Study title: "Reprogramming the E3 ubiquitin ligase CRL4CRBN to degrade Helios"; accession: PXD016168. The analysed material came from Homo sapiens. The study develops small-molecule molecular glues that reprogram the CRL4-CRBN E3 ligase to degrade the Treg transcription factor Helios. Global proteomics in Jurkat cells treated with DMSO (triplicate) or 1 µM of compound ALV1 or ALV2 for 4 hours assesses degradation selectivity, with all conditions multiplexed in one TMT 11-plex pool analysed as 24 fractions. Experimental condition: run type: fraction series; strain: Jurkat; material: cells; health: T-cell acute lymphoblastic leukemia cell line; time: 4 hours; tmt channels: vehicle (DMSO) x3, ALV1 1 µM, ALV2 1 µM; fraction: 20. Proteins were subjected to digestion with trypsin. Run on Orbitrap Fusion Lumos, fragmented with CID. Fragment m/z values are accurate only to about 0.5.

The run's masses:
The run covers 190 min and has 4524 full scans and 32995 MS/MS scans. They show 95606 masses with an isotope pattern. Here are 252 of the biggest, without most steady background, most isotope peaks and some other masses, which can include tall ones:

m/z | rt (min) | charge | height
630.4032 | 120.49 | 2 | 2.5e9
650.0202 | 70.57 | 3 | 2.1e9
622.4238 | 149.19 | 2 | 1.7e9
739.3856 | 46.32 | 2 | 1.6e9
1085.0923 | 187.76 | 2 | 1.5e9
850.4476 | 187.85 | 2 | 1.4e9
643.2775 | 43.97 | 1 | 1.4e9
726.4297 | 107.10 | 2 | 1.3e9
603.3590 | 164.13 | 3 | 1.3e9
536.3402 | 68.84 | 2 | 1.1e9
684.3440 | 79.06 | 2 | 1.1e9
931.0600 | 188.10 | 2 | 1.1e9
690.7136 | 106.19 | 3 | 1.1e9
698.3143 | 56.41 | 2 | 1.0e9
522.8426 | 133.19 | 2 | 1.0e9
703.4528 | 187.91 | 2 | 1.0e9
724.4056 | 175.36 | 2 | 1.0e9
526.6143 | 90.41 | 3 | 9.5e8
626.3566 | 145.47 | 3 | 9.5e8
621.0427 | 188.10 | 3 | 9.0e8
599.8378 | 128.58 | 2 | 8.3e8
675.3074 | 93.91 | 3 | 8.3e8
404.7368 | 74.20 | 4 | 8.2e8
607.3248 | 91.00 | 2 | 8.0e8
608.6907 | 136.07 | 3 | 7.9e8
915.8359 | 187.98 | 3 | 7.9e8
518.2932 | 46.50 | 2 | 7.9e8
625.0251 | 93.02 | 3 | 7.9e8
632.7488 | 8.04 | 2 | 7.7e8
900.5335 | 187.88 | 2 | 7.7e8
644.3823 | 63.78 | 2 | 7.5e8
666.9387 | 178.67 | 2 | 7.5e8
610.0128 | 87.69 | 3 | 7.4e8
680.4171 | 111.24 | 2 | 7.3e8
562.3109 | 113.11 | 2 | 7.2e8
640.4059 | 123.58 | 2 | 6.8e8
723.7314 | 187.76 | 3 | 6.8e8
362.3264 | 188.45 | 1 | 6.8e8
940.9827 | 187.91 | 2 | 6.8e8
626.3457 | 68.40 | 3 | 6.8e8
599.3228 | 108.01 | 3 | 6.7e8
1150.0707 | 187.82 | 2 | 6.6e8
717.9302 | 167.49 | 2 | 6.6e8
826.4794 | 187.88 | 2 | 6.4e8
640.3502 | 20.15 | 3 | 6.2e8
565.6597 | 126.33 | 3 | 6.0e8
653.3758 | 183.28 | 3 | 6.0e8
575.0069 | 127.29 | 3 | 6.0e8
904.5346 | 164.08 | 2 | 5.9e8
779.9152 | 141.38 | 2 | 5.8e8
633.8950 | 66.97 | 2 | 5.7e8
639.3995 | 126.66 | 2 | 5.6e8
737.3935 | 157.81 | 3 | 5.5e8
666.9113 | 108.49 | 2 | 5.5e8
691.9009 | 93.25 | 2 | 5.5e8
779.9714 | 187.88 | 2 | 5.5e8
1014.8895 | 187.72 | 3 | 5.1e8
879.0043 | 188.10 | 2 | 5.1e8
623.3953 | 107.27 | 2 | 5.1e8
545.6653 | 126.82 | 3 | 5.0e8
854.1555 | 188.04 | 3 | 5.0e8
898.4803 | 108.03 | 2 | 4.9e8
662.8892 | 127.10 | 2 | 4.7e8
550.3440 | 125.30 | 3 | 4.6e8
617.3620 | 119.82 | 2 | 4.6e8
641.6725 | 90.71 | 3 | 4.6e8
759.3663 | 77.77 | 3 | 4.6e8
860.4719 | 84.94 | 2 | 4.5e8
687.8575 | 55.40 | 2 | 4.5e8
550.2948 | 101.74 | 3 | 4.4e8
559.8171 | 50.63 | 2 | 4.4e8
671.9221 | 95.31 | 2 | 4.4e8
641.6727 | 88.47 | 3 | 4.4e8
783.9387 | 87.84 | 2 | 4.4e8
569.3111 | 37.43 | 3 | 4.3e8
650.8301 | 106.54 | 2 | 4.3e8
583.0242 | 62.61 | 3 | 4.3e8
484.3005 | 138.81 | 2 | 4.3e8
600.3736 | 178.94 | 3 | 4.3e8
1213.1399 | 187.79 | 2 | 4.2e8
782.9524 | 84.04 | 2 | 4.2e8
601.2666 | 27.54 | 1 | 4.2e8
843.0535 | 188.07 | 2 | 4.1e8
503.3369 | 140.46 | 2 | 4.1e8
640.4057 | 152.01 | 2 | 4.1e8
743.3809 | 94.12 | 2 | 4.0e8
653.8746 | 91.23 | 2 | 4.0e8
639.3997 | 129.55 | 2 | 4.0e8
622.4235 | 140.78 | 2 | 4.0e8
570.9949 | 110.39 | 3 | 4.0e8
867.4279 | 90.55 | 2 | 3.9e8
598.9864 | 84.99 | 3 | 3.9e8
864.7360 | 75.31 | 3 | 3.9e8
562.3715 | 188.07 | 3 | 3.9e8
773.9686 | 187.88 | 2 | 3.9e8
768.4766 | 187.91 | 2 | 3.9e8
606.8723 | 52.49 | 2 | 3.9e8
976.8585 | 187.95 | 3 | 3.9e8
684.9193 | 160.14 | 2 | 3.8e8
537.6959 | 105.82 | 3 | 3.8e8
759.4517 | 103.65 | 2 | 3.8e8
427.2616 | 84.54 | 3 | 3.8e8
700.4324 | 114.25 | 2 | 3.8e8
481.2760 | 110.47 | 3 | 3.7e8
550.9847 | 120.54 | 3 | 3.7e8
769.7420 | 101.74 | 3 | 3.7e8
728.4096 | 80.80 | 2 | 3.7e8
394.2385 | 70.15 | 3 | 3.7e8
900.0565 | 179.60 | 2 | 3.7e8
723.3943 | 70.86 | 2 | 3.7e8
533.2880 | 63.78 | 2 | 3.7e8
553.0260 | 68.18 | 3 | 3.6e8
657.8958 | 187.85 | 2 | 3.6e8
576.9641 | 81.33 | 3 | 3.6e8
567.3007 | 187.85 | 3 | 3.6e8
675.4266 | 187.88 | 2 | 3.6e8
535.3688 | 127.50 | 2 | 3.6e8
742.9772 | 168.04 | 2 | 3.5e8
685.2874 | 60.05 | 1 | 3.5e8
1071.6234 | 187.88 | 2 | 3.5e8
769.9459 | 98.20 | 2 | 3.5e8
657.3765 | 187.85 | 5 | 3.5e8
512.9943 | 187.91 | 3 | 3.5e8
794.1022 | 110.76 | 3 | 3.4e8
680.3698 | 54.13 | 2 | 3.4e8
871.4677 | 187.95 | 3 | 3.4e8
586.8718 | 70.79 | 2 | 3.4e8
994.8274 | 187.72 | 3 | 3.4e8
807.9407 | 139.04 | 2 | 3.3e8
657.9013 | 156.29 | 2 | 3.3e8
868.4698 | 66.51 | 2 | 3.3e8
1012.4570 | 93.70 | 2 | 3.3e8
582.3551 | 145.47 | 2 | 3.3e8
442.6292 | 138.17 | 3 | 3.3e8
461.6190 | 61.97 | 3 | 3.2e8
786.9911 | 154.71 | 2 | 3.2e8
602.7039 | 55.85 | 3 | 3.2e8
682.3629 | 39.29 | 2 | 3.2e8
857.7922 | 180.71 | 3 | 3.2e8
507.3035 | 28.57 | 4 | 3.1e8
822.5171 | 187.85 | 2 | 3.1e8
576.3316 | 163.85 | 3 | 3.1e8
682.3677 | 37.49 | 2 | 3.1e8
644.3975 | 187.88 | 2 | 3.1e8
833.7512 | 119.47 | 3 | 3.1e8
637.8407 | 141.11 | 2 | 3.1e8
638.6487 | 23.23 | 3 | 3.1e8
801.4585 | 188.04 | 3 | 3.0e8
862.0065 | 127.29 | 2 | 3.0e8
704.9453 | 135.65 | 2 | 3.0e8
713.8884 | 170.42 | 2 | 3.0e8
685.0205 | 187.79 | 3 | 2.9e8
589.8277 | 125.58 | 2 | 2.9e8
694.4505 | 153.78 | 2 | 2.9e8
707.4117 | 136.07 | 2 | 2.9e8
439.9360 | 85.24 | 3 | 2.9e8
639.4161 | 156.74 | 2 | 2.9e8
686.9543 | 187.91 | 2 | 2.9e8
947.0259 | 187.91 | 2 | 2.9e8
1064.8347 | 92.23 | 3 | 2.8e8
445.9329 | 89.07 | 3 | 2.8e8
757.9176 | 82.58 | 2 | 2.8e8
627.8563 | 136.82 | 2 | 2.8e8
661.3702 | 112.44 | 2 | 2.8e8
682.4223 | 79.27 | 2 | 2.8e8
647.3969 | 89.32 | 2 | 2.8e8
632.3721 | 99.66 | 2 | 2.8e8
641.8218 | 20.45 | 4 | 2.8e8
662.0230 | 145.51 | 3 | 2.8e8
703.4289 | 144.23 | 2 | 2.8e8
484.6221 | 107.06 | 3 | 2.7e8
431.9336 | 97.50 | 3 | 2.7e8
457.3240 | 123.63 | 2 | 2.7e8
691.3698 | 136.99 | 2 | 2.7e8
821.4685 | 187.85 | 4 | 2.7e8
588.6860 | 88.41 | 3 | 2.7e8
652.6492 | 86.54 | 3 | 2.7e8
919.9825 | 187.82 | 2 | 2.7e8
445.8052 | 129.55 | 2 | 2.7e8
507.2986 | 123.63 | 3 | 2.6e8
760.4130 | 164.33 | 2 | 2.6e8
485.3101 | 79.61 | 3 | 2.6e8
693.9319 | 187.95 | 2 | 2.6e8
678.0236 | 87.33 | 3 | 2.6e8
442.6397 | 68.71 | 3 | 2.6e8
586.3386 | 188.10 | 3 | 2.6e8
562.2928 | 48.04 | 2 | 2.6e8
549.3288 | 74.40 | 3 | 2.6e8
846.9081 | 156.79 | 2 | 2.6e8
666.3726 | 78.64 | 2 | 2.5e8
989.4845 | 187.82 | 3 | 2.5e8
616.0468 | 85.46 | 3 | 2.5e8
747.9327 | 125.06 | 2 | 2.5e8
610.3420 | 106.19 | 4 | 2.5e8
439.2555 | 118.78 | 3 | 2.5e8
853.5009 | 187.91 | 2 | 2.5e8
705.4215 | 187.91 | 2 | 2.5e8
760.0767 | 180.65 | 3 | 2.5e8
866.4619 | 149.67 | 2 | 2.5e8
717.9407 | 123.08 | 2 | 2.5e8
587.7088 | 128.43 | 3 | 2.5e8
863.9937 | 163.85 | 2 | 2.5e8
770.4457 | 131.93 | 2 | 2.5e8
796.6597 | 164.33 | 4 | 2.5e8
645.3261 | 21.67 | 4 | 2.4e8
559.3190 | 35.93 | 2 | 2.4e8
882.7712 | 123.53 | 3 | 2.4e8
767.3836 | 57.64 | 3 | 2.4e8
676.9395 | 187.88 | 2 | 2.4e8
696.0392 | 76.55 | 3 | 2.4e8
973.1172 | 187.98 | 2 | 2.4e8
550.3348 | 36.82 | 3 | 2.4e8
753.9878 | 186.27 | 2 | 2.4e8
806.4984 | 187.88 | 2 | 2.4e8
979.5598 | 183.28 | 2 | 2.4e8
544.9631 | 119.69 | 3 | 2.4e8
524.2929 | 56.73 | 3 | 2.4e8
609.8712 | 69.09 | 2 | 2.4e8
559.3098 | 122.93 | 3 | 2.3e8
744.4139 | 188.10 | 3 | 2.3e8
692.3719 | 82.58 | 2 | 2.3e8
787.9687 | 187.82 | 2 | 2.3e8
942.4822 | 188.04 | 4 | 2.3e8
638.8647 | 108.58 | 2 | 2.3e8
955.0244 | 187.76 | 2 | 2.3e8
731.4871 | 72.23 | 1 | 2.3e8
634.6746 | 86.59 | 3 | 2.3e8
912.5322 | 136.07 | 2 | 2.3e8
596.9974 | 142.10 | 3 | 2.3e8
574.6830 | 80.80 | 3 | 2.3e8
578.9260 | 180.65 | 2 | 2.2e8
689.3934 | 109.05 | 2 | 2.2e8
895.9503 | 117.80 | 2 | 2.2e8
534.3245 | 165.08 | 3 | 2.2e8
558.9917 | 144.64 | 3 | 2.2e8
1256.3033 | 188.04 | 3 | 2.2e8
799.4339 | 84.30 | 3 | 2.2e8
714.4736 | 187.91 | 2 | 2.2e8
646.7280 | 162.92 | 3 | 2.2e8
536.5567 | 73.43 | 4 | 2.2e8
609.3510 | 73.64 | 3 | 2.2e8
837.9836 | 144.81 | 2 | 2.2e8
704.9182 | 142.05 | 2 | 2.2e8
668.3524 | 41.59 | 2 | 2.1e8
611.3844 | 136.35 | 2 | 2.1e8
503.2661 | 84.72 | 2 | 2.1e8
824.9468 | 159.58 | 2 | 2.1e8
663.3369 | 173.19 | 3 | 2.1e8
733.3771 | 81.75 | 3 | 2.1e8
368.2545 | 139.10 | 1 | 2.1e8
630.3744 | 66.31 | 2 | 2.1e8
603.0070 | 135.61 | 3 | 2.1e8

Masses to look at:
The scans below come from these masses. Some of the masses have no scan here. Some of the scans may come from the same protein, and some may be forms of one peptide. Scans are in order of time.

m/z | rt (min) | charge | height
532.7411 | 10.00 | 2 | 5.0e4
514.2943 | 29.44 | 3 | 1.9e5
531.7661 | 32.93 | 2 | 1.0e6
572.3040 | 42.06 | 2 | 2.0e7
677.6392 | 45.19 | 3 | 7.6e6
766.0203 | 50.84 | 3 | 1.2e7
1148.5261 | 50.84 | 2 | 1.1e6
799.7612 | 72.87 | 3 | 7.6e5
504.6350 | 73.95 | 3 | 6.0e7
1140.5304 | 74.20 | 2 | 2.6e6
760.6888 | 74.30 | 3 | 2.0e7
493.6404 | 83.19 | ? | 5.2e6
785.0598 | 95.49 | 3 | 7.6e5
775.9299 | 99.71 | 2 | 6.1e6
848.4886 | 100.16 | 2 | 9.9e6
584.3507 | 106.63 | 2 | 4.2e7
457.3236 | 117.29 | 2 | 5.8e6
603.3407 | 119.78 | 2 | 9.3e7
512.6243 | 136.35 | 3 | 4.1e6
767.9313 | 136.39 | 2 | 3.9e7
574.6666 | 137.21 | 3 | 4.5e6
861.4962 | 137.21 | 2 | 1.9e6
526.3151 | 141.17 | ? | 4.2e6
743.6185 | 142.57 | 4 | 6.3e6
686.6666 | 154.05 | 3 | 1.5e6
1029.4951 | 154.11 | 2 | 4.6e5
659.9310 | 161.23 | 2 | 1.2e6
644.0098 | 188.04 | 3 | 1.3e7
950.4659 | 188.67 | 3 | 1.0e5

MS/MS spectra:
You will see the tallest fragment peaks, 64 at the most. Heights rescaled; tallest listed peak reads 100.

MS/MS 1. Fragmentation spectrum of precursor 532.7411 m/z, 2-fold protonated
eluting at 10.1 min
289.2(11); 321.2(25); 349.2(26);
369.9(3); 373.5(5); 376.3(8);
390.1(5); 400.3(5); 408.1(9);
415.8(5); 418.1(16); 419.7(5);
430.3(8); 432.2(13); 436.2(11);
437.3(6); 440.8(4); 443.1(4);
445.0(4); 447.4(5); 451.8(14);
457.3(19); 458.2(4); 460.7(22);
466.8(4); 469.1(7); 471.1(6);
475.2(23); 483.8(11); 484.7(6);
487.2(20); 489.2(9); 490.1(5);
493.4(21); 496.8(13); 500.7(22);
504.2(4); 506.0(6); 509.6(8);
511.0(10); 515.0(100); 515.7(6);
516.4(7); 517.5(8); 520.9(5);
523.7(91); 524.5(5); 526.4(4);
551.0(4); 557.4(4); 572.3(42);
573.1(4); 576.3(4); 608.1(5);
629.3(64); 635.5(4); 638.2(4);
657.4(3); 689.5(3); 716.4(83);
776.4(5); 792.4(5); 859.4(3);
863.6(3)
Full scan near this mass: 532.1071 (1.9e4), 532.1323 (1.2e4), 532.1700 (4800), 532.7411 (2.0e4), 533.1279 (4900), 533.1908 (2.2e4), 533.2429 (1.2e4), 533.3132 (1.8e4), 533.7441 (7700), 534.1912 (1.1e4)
Ranking: no peptide assigned

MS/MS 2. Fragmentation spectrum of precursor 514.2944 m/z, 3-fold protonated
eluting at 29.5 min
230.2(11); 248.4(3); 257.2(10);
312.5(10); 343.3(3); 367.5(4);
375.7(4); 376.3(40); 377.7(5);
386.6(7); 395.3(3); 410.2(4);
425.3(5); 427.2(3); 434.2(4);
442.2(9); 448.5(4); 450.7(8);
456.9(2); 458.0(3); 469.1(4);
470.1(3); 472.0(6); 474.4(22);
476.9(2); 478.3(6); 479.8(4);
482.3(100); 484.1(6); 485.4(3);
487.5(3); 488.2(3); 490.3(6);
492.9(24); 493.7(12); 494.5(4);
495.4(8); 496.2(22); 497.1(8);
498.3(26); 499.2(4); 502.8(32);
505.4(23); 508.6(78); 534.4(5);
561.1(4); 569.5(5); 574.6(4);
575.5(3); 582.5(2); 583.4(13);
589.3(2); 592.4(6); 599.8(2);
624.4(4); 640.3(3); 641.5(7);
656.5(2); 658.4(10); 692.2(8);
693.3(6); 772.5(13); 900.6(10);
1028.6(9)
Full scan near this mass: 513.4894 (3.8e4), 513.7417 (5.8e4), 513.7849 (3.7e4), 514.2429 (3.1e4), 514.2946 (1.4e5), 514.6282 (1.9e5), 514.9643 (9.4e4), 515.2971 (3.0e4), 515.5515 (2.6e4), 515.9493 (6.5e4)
Ranking:
#1 (+229.16)-LMPSNQQHK(+229.16) | 99%
Source protein: Structural maintenance of chromosomes flexible hinge domain-containing protein 1 (SMCHD1, A6NHR9)
Peak identities: 376.3: y(1)+, 641.5: y(3)+, 534.4: y(7)++, 343.3: b(1)+, 474.4: b(2)+, 658.4: b(4)+, 772.5: b(5)+, 900.6: b(6)+, 450.7: b(6)++, 1028.6: b(7)+, 583.4: b(8)++, 495.4: y(2)-H2O+, 624.4: y(3)-NH3+, 257.2: y(2)++ or y(4)+++, 508.6: precursor-H2O+++

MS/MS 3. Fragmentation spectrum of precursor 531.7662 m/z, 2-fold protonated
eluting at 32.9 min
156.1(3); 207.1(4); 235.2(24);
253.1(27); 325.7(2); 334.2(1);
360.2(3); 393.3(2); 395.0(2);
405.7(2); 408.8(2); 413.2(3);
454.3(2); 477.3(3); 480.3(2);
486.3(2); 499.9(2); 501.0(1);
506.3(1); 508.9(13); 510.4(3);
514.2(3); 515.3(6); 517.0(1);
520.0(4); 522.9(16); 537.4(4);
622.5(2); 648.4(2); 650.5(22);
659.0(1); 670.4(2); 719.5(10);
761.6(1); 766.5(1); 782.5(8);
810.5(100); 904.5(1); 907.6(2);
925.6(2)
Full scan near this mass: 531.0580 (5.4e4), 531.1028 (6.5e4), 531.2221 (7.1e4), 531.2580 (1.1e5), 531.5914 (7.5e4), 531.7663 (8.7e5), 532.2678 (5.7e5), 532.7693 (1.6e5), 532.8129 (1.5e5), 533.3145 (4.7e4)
Ranking:
#1 (+229.16)-YSGLC(+57.02)PH | 99%
Source protein: C-1-tetrahydrofolate synthase, cytoplasmic (MTHFD1, P11586)
Peak identities: 156.1: y(1)+, 253.1: y(2)+, 413.2: y(3)+, 670.4: y(6)+, 393.3: b(1)+, 537.4: b(3)+, 650.5: b(4)+, 810.5: b(5)+, 907.6: b(6)+, 235.2: y(2)-H2O+, 622.5: a(4)+, 782.5: a(5)+, 522.9: precursor-H2O++

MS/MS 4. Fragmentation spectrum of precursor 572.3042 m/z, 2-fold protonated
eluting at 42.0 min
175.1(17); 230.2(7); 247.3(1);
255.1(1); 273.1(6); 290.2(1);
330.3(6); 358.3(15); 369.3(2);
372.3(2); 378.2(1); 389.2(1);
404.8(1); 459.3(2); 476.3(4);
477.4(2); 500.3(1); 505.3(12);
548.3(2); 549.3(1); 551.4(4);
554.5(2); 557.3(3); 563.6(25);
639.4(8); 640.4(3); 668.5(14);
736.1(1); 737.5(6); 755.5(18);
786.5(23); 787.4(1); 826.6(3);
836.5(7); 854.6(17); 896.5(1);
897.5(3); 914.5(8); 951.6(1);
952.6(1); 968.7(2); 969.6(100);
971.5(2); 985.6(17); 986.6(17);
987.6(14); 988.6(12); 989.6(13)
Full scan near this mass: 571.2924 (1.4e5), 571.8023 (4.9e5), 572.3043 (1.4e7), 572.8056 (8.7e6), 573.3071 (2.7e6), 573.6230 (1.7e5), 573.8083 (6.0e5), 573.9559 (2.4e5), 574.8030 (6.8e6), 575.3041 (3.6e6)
Ranking:
#1 (+229.16)-QFYSVDR | 99%
Source protein: 1-phosphatidylinositol 4,5-bisphosphate phosphodiesterase gamma-1 (PLCG1, P19174)
Peak identities: 175.1: y(1)+, 290.2: y(2)+, 476.3: y(4)+, 639.4: y(5)+, 786.5: y(6)+, 358.3: b(1)+, 505.3: b(2)+, 668.5: b(3)+, 755.5: b(4)+, 854.6: b(5)+, 969.6: b(6)+, 273.1: y(2)-NH3+, 737.5: b(4)-H2O+, 836.5: b(5)-H2O+, 330.3: a(1)+, 826.6: a(5)+, 563.6: precursor-H2O++, 787.4: y(6)+ 13C

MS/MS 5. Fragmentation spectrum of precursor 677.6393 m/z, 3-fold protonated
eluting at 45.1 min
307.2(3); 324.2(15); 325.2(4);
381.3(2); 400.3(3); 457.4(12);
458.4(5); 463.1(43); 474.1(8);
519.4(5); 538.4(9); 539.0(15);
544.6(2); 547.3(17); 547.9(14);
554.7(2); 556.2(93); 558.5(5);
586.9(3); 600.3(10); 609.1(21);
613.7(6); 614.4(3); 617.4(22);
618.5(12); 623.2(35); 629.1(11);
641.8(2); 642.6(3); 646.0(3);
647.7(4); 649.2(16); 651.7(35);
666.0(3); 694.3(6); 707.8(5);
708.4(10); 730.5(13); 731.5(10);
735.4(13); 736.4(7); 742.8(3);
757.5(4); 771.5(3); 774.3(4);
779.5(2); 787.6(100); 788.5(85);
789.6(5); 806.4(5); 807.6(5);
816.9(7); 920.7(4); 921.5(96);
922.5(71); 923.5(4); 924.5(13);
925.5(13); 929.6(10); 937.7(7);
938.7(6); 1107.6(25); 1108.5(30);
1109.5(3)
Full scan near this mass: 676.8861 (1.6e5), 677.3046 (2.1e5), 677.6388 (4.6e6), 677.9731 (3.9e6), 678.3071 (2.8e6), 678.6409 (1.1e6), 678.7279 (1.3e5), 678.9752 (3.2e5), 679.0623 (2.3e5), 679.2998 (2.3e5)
Ranking:
#1 (+229.16)-C(+57.02)ESEADWHGLC(+57.02)GPQR | 99%
Source protein: ATP-dependent DNA helicase Q5 (RECQL5, O94762)
Peak identities: 400.3: y(3)+, 457.4: y(4)+, 617.4: y(5)+, 730.5: y(6)+, 787.6: y(7)+, 924.5: y(8)+, 463.1: y(8)++, 556.2: y(9)++, 649.2: y(11)++, 519.4: b(2)+, 735.4: b(4)+, 806.4: b(5)+, 921.5: b(6)+, 1107.6: b(7)+, 623.2: b(8)++, 651.7: b(9)++, 600.3: y(5)-NH3+, 458.4: y(4)+ 13C, 736.4: b(4)+ 13C, 922.5: b(6)+ 13C

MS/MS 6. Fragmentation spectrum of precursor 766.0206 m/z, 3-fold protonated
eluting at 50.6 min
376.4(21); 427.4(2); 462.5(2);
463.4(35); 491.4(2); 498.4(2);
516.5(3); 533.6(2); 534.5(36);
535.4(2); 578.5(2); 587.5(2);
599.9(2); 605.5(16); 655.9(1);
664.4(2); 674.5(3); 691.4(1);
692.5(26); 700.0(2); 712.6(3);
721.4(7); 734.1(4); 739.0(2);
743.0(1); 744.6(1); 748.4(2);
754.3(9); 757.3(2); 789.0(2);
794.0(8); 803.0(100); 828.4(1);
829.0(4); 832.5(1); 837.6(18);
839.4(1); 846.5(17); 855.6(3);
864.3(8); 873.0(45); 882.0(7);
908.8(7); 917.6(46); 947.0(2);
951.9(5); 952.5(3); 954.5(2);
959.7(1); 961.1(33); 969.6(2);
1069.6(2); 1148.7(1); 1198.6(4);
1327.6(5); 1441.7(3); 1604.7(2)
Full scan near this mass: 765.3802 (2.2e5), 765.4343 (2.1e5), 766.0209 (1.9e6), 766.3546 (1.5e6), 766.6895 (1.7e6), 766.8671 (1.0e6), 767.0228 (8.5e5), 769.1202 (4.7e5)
Ranking:
#1 (+229.16)-NFSNM(+15.99)DDEENYSAASK(+229.16) | 99%
Source protein: Centromere/kinetochore protein zw10 homolog (ZW10, O43264)
Peak identities: 376.4: y(1)+, 463.4: y(2)+, 534.5: y(3)+, 605.5: y(4)+, 692.5: y(5)+, 855.6: y(6)+, 969.6: y(7)+, 491.4: b(2)+, 578.5: b(3)+, 839.4: b(5)+, 954.5: b(6)+, 1069.6: b(7)+, 1198.6: b(8)+, 1327.6: b(9)+, 1441.7: b(10)+, 721.4: b(10)++, 846.5: b(12)++, 882.0: b(13)++, 917.6: b(14)++, 961.1: b(15)++, 516.5: y(3)-H2O+, 587.5: y(4)-H2O+, 712.6: b(10)-H2O++, 873.0: b(13)-H2O++, 803.0: y(12)++ or b(11)++, 837.6: y(6)-H2O+ or b(12)-H2O++, 535.4: y(3)+ 13C

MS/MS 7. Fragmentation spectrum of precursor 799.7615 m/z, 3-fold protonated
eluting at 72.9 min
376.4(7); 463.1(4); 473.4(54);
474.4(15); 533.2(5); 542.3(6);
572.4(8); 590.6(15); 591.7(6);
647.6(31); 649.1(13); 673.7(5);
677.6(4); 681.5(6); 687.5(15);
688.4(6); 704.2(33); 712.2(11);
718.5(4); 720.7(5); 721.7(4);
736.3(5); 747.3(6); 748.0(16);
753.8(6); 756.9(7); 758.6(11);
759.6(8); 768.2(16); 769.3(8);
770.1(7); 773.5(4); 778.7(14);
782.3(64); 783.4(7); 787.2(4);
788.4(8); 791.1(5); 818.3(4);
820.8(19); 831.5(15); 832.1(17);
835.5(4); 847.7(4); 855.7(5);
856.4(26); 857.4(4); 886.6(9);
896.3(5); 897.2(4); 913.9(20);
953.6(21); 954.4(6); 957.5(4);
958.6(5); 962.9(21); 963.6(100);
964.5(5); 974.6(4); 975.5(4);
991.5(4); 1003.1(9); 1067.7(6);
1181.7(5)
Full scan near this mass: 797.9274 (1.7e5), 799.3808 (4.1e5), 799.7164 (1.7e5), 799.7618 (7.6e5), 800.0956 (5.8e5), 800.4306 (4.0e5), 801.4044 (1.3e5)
Ranking:
#1 (+229.16)-ELHTADSVVN(+0.98)GSAQADVPK(+229.16) | 80%
#2 something unlisted | 20%
Source protein: Protein KTI12 homolog (KTI12, Q96EK9), if the peptide is right
Peak identities: 376.4: y(1)+, 473.4: y(2)+, 572.4: y(3)+, 687.5: y(4)+, 758.6: y(5)+, 886.6: y(6)+, 1181.7: b(9)+, 649.1: b(10)++, 820.8: b(14)++, 913.9: b(16)++, 962.9: b(17)++, 474.4: y(2)+ 13C, 688.4: y(4)+ 13C

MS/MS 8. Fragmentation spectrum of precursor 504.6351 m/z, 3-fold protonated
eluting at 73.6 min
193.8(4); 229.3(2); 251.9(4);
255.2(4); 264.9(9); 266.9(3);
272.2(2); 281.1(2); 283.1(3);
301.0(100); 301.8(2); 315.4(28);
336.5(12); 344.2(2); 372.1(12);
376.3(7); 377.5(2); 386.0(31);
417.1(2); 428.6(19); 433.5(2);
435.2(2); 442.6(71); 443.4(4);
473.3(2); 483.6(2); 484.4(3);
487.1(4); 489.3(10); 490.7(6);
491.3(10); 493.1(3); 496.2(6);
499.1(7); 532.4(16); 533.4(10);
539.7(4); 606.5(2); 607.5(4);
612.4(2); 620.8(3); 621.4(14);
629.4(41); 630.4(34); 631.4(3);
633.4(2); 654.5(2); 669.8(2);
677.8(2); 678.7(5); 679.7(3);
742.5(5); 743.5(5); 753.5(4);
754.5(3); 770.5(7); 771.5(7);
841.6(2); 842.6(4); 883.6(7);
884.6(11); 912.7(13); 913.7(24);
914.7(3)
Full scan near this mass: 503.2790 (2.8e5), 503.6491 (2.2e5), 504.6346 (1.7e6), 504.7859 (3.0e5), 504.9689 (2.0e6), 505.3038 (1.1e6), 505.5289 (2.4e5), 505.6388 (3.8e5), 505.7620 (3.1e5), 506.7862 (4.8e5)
Ranking:
#1 (+42.01)-ETVQELIPLAK(+229.16) | 40%
#2 something unlisted | 60%
Source protein: G0/G1 switch protein 2 (G0S2, P27469), if the peptide is right
Peak identities: 376.3: y(1)+, 770.5: y(5)+, 386.0: y(5)++, 883.6: y(6)+, 442.6: y(6)++, 372.1: b(3)+, 629.4: b(5)+, 315.4: b(5)++, 742.5: b(6)+, 428.6: b(7)++, 255.2: b(2)-H2O+, 377.5: y(1)+ 13C

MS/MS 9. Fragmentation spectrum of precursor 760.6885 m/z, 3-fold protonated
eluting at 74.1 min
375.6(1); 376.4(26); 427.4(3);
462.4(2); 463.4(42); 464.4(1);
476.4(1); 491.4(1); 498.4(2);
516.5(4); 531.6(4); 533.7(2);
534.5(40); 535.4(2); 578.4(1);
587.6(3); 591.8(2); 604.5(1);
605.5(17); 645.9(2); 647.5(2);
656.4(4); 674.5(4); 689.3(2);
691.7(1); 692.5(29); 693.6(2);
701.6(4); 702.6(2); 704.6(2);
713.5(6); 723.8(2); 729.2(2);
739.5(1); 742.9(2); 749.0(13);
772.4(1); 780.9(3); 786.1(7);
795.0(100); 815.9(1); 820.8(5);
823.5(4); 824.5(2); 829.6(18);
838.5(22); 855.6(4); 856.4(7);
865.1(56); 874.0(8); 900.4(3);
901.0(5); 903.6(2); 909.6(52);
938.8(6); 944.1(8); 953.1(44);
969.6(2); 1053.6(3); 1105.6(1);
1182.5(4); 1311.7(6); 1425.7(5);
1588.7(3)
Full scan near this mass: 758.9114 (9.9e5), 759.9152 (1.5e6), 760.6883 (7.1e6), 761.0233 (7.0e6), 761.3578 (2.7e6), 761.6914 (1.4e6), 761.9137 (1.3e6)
Compared with scan 6, the neutral mass is about 16.00 Da lighter. Recurring here: that scan's b(2)+, b(3)+, y(1)+, y(2)+, y(3)+, y(4)+, y(5)+ and y(6)+. Moved by the same mass: that scan's b(5)+ to 823.5, b(7)+ to 1053.6, b(8)+ to 1182.5, b(9)+ to 1311.7, b(10)+ to 1425.7.
Ranking:
#1 (+229.16)-NFSNMDDEENYSAASK(+229.16) | 99%
Source protein: Centromere/kinetochore protein zw10 homolog (ZW10, O43264)
Peak identities: 376.4: y(1)+, 463.4: y(2)+, 534.5: y(3)+, 605.5: y(4)+, 692.5: y(5)+, 855.6: y(6)+, 491.4: b(2)+, 578.4: b(3)+, 823.5: b(5)+, 1053.6: b(7)+, 1182.5: b(8)+, 591.8: b(8)++, 1311.7: b(9)+, 656.4: b(9)++, 1425.7: b(10)+, 713.5: b(10)++, 838.5: b(12)++, 874.0: b(13)++, 909.6: b(14)++, 953.1: b(15)++, 516.5: y(3)-H2O+, 587.6: y(4)-H2O+, 704.6: b(10)-H2O++, 829.6: b(12)-H2O++, 865.1: b(13)-H2O++, 944.1: b(15)-H2O++, 795.0: y(12)++ or b(11)++, 464.4: y(2)+ 13C, 535.4: y(3)+ 13C, 693.6: y(5)+ 13C, 824.5: b(5)+ 13C

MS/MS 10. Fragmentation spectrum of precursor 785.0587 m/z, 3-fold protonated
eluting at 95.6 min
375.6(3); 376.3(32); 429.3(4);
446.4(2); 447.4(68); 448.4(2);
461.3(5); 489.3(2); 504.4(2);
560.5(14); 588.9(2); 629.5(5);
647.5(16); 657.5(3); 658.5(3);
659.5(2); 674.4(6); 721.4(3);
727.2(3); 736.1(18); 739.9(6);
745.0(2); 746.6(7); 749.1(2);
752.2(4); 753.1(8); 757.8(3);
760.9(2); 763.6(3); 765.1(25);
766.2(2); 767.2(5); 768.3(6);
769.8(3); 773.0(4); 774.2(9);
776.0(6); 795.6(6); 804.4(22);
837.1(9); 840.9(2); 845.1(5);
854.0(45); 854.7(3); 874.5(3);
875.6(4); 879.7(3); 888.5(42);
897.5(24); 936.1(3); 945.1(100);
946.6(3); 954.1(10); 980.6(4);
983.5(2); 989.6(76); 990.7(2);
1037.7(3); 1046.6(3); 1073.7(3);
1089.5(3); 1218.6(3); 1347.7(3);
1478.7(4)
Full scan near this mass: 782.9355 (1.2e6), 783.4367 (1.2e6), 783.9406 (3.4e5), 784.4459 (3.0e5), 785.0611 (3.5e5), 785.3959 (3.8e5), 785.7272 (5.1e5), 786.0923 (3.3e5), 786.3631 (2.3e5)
Ranking:
#1 (+229.16)-SGSPSDNSGAEEMEVSLAK(+229.16) | 99%
Source protein: RAC-alpha serine/threonine-protein kinase (AKT1, P31749)
Peak identities: 376.3: y(1)+, 447.4: y(2)+, 560.5: y(3)+, 647.5: y(4)+, 746.6: y(5)+, 875.6: y(6)+, 461.3: b(3)+, 874.5: b(7)+, 1089.5: b(10)+, 1218.6: b(11)+, 1347.7: b(12)+, 674.4: b(12)++, 1478.7: b(13)+, 739.9: b(13)++, 804.4: b(14)++, 854.0: b(15)++, 897.5: b(16)++, 954.1: b(17)++, 989.6: b(18)++, 629.5: y(4)-H2O+, 888.5: b(16)-H2O++, 945.1: b(17)-H2O++, 448.4: y(2)+ 13C

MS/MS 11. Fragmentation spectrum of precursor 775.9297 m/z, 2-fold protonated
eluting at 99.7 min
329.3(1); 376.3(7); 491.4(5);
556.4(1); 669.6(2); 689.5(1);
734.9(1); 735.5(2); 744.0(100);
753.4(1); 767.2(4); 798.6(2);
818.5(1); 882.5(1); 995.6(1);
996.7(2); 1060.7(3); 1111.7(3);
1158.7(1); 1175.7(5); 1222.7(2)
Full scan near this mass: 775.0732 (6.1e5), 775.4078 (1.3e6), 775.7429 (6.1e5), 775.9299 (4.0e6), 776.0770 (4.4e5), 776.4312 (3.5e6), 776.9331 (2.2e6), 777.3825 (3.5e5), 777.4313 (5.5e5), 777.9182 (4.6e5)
Ranking:
#1 (+229.16)-VNLLEM(+15.99)DDK(+229.16) | 99%
Source protein: Serine/threonine-protein kinase Chk1 (CHEK1, O14757)
Peak identities: 376.3: y(1)+, 491.4: y(2)+, 329.3: b(1)+, 556.4: b(3)+, 669.6: b(4)+, 798.6: b(5)+, 1060.7: b(7)+, 1175.7: b(8)+, 735.5: y(4)-H2O+, 767.2: precursor-H2O++

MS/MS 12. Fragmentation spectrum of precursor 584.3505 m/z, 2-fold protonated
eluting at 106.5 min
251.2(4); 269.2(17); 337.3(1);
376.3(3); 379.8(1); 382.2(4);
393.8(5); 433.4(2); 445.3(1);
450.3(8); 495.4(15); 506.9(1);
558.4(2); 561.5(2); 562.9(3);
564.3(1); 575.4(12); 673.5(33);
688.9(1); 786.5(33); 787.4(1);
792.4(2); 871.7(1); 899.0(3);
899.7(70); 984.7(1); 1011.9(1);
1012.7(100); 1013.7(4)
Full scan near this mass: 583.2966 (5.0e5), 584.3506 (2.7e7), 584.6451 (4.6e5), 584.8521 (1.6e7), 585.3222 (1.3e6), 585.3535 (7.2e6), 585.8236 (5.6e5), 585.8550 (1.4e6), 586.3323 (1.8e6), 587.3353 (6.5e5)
Ranking:
#1 (+229.16)-SQLDIIIH | 99%
Source protein: X-ray repair cross-complementing protein 5 (XRCC5, P13010)
Peak identities: 269.2: y(2)+, 382.2: y(3)+, 495.4: y(4)+, 445.3: b(2)+, 558.4: b(3)+, 673.5: b(4)+, 786.5: b(5)+, 899.7: b(6)+, 1012.7: b(7)+, 251.2: y(2)-H2O+, 575.4: precursor-H2O++, 787.4: b(5)+ 13C, 1013.7: b(7)+ 13C

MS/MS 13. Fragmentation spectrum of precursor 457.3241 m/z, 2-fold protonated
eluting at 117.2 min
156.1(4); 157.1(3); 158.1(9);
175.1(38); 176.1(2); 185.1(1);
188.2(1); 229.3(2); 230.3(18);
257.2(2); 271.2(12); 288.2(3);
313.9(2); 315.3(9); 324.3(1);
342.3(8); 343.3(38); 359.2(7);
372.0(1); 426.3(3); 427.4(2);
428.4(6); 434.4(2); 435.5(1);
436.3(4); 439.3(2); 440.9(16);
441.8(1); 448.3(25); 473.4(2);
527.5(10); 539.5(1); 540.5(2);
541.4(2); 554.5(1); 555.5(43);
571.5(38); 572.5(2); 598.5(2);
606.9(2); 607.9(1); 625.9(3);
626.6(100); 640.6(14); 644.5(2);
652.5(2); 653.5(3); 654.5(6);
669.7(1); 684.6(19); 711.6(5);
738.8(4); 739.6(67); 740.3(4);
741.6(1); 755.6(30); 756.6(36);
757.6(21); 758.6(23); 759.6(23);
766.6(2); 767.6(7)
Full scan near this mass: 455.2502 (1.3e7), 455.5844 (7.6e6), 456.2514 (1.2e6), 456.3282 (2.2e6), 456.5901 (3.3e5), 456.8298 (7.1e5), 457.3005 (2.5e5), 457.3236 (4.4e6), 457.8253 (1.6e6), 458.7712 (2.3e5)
Ranking: no reliable match

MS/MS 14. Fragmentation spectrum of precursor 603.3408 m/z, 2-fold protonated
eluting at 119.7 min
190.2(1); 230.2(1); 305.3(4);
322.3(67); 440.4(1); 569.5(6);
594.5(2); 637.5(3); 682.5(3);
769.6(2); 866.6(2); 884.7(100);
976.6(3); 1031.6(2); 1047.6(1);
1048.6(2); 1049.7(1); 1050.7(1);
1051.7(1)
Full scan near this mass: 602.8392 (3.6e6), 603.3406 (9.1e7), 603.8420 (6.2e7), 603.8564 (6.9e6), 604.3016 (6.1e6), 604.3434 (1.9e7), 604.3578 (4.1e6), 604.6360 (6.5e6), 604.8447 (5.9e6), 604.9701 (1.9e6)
Ranking:
#1 (+229.16)-PLELSDFR | 99%
Source protein: Lamina-associated polypeptide 2, isoforms beta/gamma (TMPO, P42167)
Peak identities: 322.3: y(2)+, 637.5: y(5)+, 440.4: b(2)+, 569.5: b(3)+, 682.5: b(4)+, 769.6: b(5)+, 884.7: b(6)+, 1031.6: b(7)+, 305.3: y(2)-NH3+, 866.6: b(6)-H2O+

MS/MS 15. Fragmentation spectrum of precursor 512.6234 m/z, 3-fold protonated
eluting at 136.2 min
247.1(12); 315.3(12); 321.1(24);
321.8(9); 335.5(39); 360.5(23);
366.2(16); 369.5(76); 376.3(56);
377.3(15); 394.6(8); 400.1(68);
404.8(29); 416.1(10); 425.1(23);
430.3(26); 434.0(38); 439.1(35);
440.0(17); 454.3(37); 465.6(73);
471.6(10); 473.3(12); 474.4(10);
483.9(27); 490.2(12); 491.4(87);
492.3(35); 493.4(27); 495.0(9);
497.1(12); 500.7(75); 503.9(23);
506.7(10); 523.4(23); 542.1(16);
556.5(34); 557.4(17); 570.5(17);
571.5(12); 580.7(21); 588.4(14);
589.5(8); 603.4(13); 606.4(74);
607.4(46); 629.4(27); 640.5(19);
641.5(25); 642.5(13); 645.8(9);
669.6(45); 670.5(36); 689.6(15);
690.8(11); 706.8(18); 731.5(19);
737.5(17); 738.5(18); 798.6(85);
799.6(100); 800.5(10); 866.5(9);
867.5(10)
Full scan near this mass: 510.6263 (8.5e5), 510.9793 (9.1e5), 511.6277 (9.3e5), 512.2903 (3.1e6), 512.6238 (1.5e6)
Ranking:
#1 (+229.16)-VNLLEMDDK(+229.16) as its M+1 isotope | 85%
#2 (+229.16)-VN(+0.98)LLEMDDK(+229.16) | 15%
A deamidated peptide is hard to tell from a heavier isotope of the unmodified one.
Source protein: Serine/threonine-protein kinase Chk1 (CHEK1, O14757)
Peak identities (top candidate): 376.3: y(1)+, 491.4: y(2)+, 606.4: y(3)+, 737.5: y(4)+, 369.5: y(4)++, 866.5: y(5)+, 434.0: y(5)++, 556.5: b(3)+, 669.6: b(4)+, 335.5: b(4)++, 798.6: b(5)+, 400.1: b(5)++, 465.6: b(6)++, 473.3: y(2)-H2O+, 588.4: y(3)-H2O+, 377.3: y(1)+ 13C, 492.3: y(2)+ 13C

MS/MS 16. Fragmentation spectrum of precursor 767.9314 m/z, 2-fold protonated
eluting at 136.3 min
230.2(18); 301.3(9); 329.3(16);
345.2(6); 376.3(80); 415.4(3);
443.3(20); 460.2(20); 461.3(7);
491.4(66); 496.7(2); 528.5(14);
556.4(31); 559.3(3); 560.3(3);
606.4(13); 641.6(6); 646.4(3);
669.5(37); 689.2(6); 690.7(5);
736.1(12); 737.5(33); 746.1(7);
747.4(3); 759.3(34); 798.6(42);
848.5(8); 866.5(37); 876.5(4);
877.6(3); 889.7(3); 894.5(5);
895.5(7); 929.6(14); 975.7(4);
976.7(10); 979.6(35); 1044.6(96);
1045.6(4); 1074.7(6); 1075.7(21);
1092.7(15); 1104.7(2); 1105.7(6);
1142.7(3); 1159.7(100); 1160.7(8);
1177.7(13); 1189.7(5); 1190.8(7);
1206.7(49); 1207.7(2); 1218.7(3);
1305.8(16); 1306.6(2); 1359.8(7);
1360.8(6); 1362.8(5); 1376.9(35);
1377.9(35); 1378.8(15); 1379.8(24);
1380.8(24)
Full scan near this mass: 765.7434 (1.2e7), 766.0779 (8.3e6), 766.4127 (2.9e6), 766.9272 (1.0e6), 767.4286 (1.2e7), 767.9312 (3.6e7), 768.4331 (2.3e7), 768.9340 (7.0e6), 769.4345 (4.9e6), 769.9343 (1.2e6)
Compared with scan 11, this peptide measures about 16.00 Da lighter. Recurring here: scan 11's b(1)+, b(3)+, b(4)+, b(5)+, y(1)+ and y(2)+. Shifted by that mass: scan 11's b(7)+ to 1044.6, b(8)+ to 1159.7.
Ranking:
#1 (+229.16)-VNLLEMDDK(+229.16) | 99%
Source protein: Serine/threonine-protein kinase Chk1 (CHEK1, O14757)
Peak identities: 376.3: y(1)+, 491.4: y(2)+, 606.4: y(3)+, 737.5: y(4)+, 866.5: y(5)+, 979.6: y(6)+, 1092.7: y(7)+, 1206.7: y(8)+, 329.3: b(1)+, 443.3: b(2)+, 556.4: b(3)+, 669.5: b(4)+, 798.6: b(5)+, 929.6: b(6)+, 1044.6: b(7)+, 1159.7: b(8)+, 848.5: y(5)-H2O+, 1074.7: y(7)-H2O+, 1189.7: y(8)-NH3+, 1142.7: b(8)-NH3+, 301.3: a(1)+, 415.4: a(2)+, 528.5: a(3)+, 641.6: a(4)+, 759.3: precursor-H2O++, 1045.6: b(7)+ 13C, 1160.7: b(8)+ 13C, 1207.7: y(8)+ 13C

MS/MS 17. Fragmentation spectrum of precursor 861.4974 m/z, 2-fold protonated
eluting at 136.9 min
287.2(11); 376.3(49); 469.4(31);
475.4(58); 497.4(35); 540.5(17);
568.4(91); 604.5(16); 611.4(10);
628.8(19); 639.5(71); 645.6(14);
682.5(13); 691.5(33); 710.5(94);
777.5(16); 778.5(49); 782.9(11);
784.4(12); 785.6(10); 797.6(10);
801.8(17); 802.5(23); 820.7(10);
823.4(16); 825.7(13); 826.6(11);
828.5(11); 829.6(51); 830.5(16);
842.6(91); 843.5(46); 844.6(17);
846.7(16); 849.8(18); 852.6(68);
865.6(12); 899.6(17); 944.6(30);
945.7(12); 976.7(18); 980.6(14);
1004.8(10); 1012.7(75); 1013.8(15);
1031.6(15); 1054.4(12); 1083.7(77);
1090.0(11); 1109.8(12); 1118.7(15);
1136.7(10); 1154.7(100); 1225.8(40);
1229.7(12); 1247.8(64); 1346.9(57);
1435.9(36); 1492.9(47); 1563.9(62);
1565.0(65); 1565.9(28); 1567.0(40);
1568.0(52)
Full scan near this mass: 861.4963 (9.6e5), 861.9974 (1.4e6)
Ranking:
#1 (+229.16)-GPLAAAFSSSEVK(+229.16) | 99%
Source protein: Centromere/kinetochore protein zw10 homolog (ZW10, O43264)
Peak identities: 376.3: y(1)+, 475.4: y(2)+, 604.5: y(3)+, 691.5: y(4)+, 778.5: y(5)+, 865.6: y(6)+, 1012.7: y(7)+, 1083.7: y(8)+, 1154.7: y(9)+, 1225.8: y(10)+, 1435.9: y(12)+, 287.2: b(1)+, 497.4: b(3)+, 568.4: b(4)+, 639.5: b(5)+, 710.5: b(6)+, 944.6: b(8)+, 1031.6: b(9)+, 1118.7: b(10)+, 1247.8: b(11)+, 1346.9: b(12)+, 1136.7: y(9)-H2O+, 1229.7: b(11)-H2O+, 469.4: a(3)+, 540.5: a(4)+, 682.5: a(6)+, 852.6: precursor-H2O++, 945.7: b(8)+ 13C, 1013.8: y(7)+ 13C

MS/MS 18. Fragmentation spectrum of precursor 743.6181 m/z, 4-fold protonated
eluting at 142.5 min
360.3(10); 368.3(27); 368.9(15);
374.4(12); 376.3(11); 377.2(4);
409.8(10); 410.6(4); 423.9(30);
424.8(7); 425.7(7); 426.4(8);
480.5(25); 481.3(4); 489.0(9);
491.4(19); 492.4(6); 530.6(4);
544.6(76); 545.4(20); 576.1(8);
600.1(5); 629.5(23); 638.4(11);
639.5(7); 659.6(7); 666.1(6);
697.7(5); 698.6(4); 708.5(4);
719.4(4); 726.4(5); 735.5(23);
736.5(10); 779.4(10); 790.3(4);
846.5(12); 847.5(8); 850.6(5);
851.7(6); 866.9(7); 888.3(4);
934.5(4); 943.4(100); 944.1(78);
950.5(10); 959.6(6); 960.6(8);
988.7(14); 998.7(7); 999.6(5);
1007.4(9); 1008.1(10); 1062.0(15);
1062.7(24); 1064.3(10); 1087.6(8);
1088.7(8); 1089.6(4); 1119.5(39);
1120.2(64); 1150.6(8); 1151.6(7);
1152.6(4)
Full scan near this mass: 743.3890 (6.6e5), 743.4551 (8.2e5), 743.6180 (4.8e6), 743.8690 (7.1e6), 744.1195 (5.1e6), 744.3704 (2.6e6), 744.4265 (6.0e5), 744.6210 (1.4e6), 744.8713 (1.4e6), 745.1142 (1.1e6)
Ranking:
#1 (+229.16)-HC(+57.02)GYVLQPSTMRDEAFDPFDK(+229.16) | 99%
Source protein: 1-phosphatidylinositol 4,5-bisphosphate phosphodiesterase gamma-1 (PLCG1, P19174)
Peak identities: 376.3: y(1)+, 491.4: y(2)+, 638.4: y(3)+, 735.5: y(4)+, 368.3: y(4)++, 850.6: y(5)+, 943.4: y(14)++, 1007.4: y(15)++, 374.4: b(4)++, 846.5: b(5)+, 423.9: b(5)++, 959.6: b(6)+, 480.5: b(6)++, 1087.6: b(7)+, 544.6: b(7)++, 1062.0: b(16)++, 1119.5: b(17)++, 719.4: a(4)+, 377.2: y(1)+ 13C, 492.4: y(2)+ 13C, 736.5: y(4)+ 13C, 847.5: b(5)+ 13C

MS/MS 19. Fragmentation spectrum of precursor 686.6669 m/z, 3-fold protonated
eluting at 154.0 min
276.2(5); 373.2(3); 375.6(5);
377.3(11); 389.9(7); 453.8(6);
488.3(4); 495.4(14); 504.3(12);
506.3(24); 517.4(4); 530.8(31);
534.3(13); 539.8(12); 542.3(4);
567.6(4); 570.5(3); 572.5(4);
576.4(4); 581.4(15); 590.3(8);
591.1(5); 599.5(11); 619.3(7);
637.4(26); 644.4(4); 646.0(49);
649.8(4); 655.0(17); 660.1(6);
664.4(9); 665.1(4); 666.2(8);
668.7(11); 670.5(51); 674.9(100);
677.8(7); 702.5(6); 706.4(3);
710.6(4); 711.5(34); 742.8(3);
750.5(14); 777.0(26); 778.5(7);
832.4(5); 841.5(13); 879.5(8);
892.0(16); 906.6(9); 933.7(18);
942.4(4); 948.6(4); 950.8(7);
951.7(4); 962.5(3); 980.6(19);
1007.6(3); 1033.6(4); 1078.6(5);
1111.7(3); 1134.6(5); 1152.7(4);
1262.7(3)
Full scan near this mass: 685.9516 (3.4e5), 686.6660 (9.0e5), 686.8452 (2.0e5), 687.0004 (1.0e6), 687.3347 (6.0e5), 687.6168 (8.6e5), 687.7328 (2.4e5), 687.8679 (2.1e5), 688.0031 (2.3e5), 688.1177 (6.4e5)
Ranking:
#1 (+229.16)-GSC(+57.02)PFQTATELMETTR | 99%
Source protein: ATP-dependent DNA helicase Q5 (RECQL5, O94762)
Peak identities: 276.2: y(2)+, 377.3: y(3)+, 506.3: y(4)+, 637.4: y(5)+, 750.5: y(6)+, 879.5: y(7)+, 980.6: y(8)+, 1152.7: y(10)+, 534.3: b(3)+, 778.5: b(5)+, 906.6: b(6)+, 1007.6: b(7)+, 504.3: b(7)++, 1078.6: b(8)+, 539.8: b(8)++, 590.3: b(9)++, 655.0: b(10)++, 711.5: b(11)++, 777.0: b(12)++, 841.5: b(13)++, 892.0: b(14)++, 488.3: y(4)-H2O+, 962.5: y(8)-H2O+, 1134.6: y(10)-H2O+, 1262.7: y(11)-H2O+, 530.8: b(8)-H2O++, 581.4: b(9)-H2O++, 646.0: b(10)-H2O++, 702.5: b(11)-H2O++, 832.4: b(13)-H2O++, 933.7: b(15)-H2O++

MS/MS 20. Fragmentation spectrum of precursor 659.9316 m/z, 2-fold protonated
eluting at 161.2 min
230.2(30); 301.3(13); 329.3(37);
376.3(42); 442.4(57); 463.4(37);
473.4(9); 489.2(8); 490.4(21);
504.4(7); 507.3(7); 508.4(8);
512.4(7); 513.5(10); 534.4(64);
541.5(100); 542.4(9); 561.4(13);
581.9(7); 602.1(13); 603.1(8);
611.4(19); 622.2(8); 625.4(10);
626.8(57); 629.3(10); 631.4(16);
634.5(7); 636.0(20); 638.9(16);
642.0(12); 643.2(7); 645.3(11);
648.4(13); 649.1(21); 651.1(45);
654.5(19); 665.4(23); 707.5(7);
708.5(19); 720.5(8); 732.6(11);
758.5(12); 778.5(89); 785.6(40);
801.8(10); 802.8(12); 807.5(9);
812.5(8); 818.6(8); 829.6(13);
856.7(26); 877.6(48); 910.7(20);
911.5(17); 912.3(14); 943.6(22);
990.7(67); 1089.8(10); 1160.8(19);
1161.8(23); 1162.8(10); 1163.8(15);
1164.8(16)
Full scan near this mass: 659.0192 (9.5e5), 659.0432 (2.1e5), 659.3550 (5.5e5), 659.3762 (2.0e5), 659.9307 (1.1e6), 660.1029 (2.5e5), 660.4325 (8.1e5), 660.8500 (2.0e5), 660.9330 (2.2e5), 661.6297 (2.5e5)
Ranking:
#1 (+229.16)-VLVLMASK(+229.16) | 99%
Source protein: Serine/threonine-protein phosphatase 4 regulatory subunit 3A (PPP4R3A, Q6IN85)
Peak identities: 376.3: y(1)+, 463.4: y(2)+, 534.4: y(3)+, 665.4: y(4)+, 778.5: y(5)+, 877.6: y(6)+, 990.7: y(7)+, 329.3: b(1)+, 442.4: b(2)+, 541.5: b(3)+, 654.5: b(4)+, 785.6: b(5)+, 856.7: b(6)+, 943.6: b(7)+, 648.4: y(4)-NH3+, 301.3: a(1)+, 513.5: a(3)+, 651.1: precursor-H2O++, 542.4: b(3)+ 13C

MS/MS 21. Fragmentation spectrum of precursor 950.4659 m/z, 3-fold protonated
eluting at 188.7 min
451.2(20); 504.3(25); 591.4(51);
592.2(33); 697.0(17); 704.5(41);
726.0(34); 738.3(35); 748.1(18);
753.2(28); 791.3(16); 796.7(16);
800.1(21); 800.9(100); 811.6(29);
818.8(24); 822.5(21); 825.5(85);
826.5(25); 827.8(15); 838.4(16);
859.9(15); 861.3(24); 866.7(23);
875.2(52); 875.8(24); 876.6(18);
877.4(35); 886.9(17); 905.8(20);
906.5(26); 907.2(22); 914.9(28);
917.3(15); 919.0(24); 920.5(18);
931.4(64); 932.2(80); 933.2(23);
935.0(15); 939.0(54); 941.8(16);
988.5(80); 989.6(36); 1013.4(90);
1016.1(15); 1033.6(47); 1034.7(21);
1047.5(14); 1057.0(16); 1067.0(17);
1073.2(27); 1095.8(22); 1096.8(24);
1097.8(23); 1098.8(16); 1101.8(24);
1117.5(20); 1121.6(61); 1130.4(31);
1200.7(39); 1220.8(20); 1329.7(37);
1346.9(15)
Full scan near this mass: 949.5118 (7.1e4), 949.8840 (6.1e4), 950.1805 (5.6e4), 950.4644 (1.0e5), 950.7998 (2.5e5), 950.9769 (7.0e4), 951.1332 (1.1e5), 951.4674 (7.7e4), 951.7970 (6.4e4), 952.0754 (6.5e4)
Ranking:
#1 (+229.16)-MVMISLEGEDGLDEIYSFSESLR | 90%
Source protein: X-ray repair cross-complementing protein 5 (XRCC5, P13010)
Peak identities: 504.3: y(4)+, 738.3: y(6)+, 825.5: y(7)+, 988.5: y(8)+, 704.5: b(4)+, 1033.6: b(7)+, 753.2: b(12)++, 875.2: b(14)++, 931.4: b(15)++, 1013.4: b(16)++, 1057.0: b(17)++, 1047.5: b(17)-H2O++, 591.4: y(5)+ or b(3)+, 1130.4: y(20)++ or b(18)++, 826.5: y(7)+ 13C, 989.6: y(8)+ 13C, 1034.7: b(7)+ 13C

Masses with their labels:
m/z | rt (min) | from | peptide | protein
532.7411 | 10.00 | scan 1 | unlabelled | -
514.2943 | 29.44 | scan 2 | (+229.16)-LMPSNQQHK(+229.16) | SMCHD1
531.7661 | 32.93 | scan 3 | (+229.16)-YSGLC(+57.02)PH | MTHFD1
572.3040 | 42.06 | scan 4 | (+229.16)-QFYSVDR | PLCG1
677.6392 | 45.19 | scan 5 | (+229.16)-C(+57.02)ESEADWHGLC(+57.02)GPQR | RECQL5
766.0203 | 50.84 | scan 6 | (+229.16)-NFSNM(+15.99)DDEENYSAASK(+229.16) | ZW10
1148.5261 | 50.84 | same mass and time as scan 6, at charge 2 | (+229.16)-NFSNM(+15.99)DDEENYSAASK(+229.16) | ZW10
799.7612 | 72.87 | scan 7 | (+229.16)-ELHTADSVVN(+0.98)GSAQADVPK(+229.16) (uncertain) | KTI12, if the peptide is right
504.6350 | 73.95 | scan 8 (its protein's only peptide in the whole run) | (+42.01)-ETVQELIPLAK(+229.16) (only a guess) | G0S2, if the peptide is right (rests on one peptide)
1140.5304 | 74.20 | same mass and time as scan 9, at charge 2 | (+229.16)-NFSNMDDEENYSAASK(+229.16) | ZW10
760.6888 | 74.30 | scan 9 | (+229.16)-NFSNMDDEENYSAASK(+229.16) | ZW10
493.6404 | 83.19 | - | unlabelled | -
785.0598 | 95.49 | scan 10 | (+229.16)-SGSPSDNSGAEEMEVSLAK(+229.16) | AKT1
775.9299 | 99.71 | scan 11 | (+229.16)-VNLLEM(+15.99)DDK(+229.16) | CHEK1
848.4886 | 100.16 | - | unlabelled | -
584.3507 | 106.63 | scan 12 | (+229.16)-SQLDIIIH | XRCC5
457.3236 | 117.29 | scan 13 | unlabelled | -
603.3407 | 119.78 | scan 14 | (+229.16)-PLELSDFR | TMPO
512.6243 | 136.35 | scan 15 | (+229.16)-VNLLEMDDK(+229.16) as its M+1 isotope | CHEK1
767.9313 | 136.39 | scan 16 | (+229.16)-VNLLEMDDK(+229.16) | CHEK1
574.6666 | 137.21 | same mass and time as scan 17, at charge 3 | (+229.16)-GPLAAAFSSSEVK(+229.16) | ZW10
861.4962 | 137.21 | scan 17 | (+229.16)-GPLAAAFSSSEVK(+229.16) | ZW10
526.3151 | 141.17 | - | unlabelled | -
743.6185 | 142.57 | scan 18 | (+229.16)-HC(+57.02)GYVLQPSTMRDEAFDPFDK(+229.16) | PLCG1
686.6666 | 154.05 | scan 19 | (+229.16)-GSC(+57.02)PFQTATELMETTR | RECQL5
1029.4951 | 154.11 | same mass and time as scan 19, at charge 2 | (+229.16)-GSC(+57.02)PFQTATELMETTR | RECQL5
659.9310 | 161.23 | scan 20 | (+229.16)-VLVLMASK(+229.16) | PPP4R3A
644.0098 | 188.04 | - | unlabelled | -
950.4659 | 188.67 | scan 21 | (+229.16)-MVMISLEGEDGLDEIYSFSESLR | XRCC5

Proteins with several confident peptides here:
- Scans 4 and 18: 2 peptides of 1-phosphatidylinositol 4,5-bisphosphate phosphodiesterase gamma-1 (PLCG1, P19174). These scans cover residues 160-166 and 1059-1079 of its 1290 residues.
- Scans 5 and 19: 2 peptides of ATP-dependent DNA helicase Q5 (RECQL5, O94762). These scans cover residues 662-677 and 977-991 of its 991 residues.
- Scans 6, 9 and 17: 2 peptides of Centromere/kinetochore protein zw10 homolog (ZW10, O43264). These scans cover residues 609-624 and 746-758 of its 779 residues.
- Scans 12 and 21: 2 peptides of X-ray repair cross-complementing protein 5 (XRCC5, P13010). These scans cover residues 145-152 and 210-232 of its 732 residues.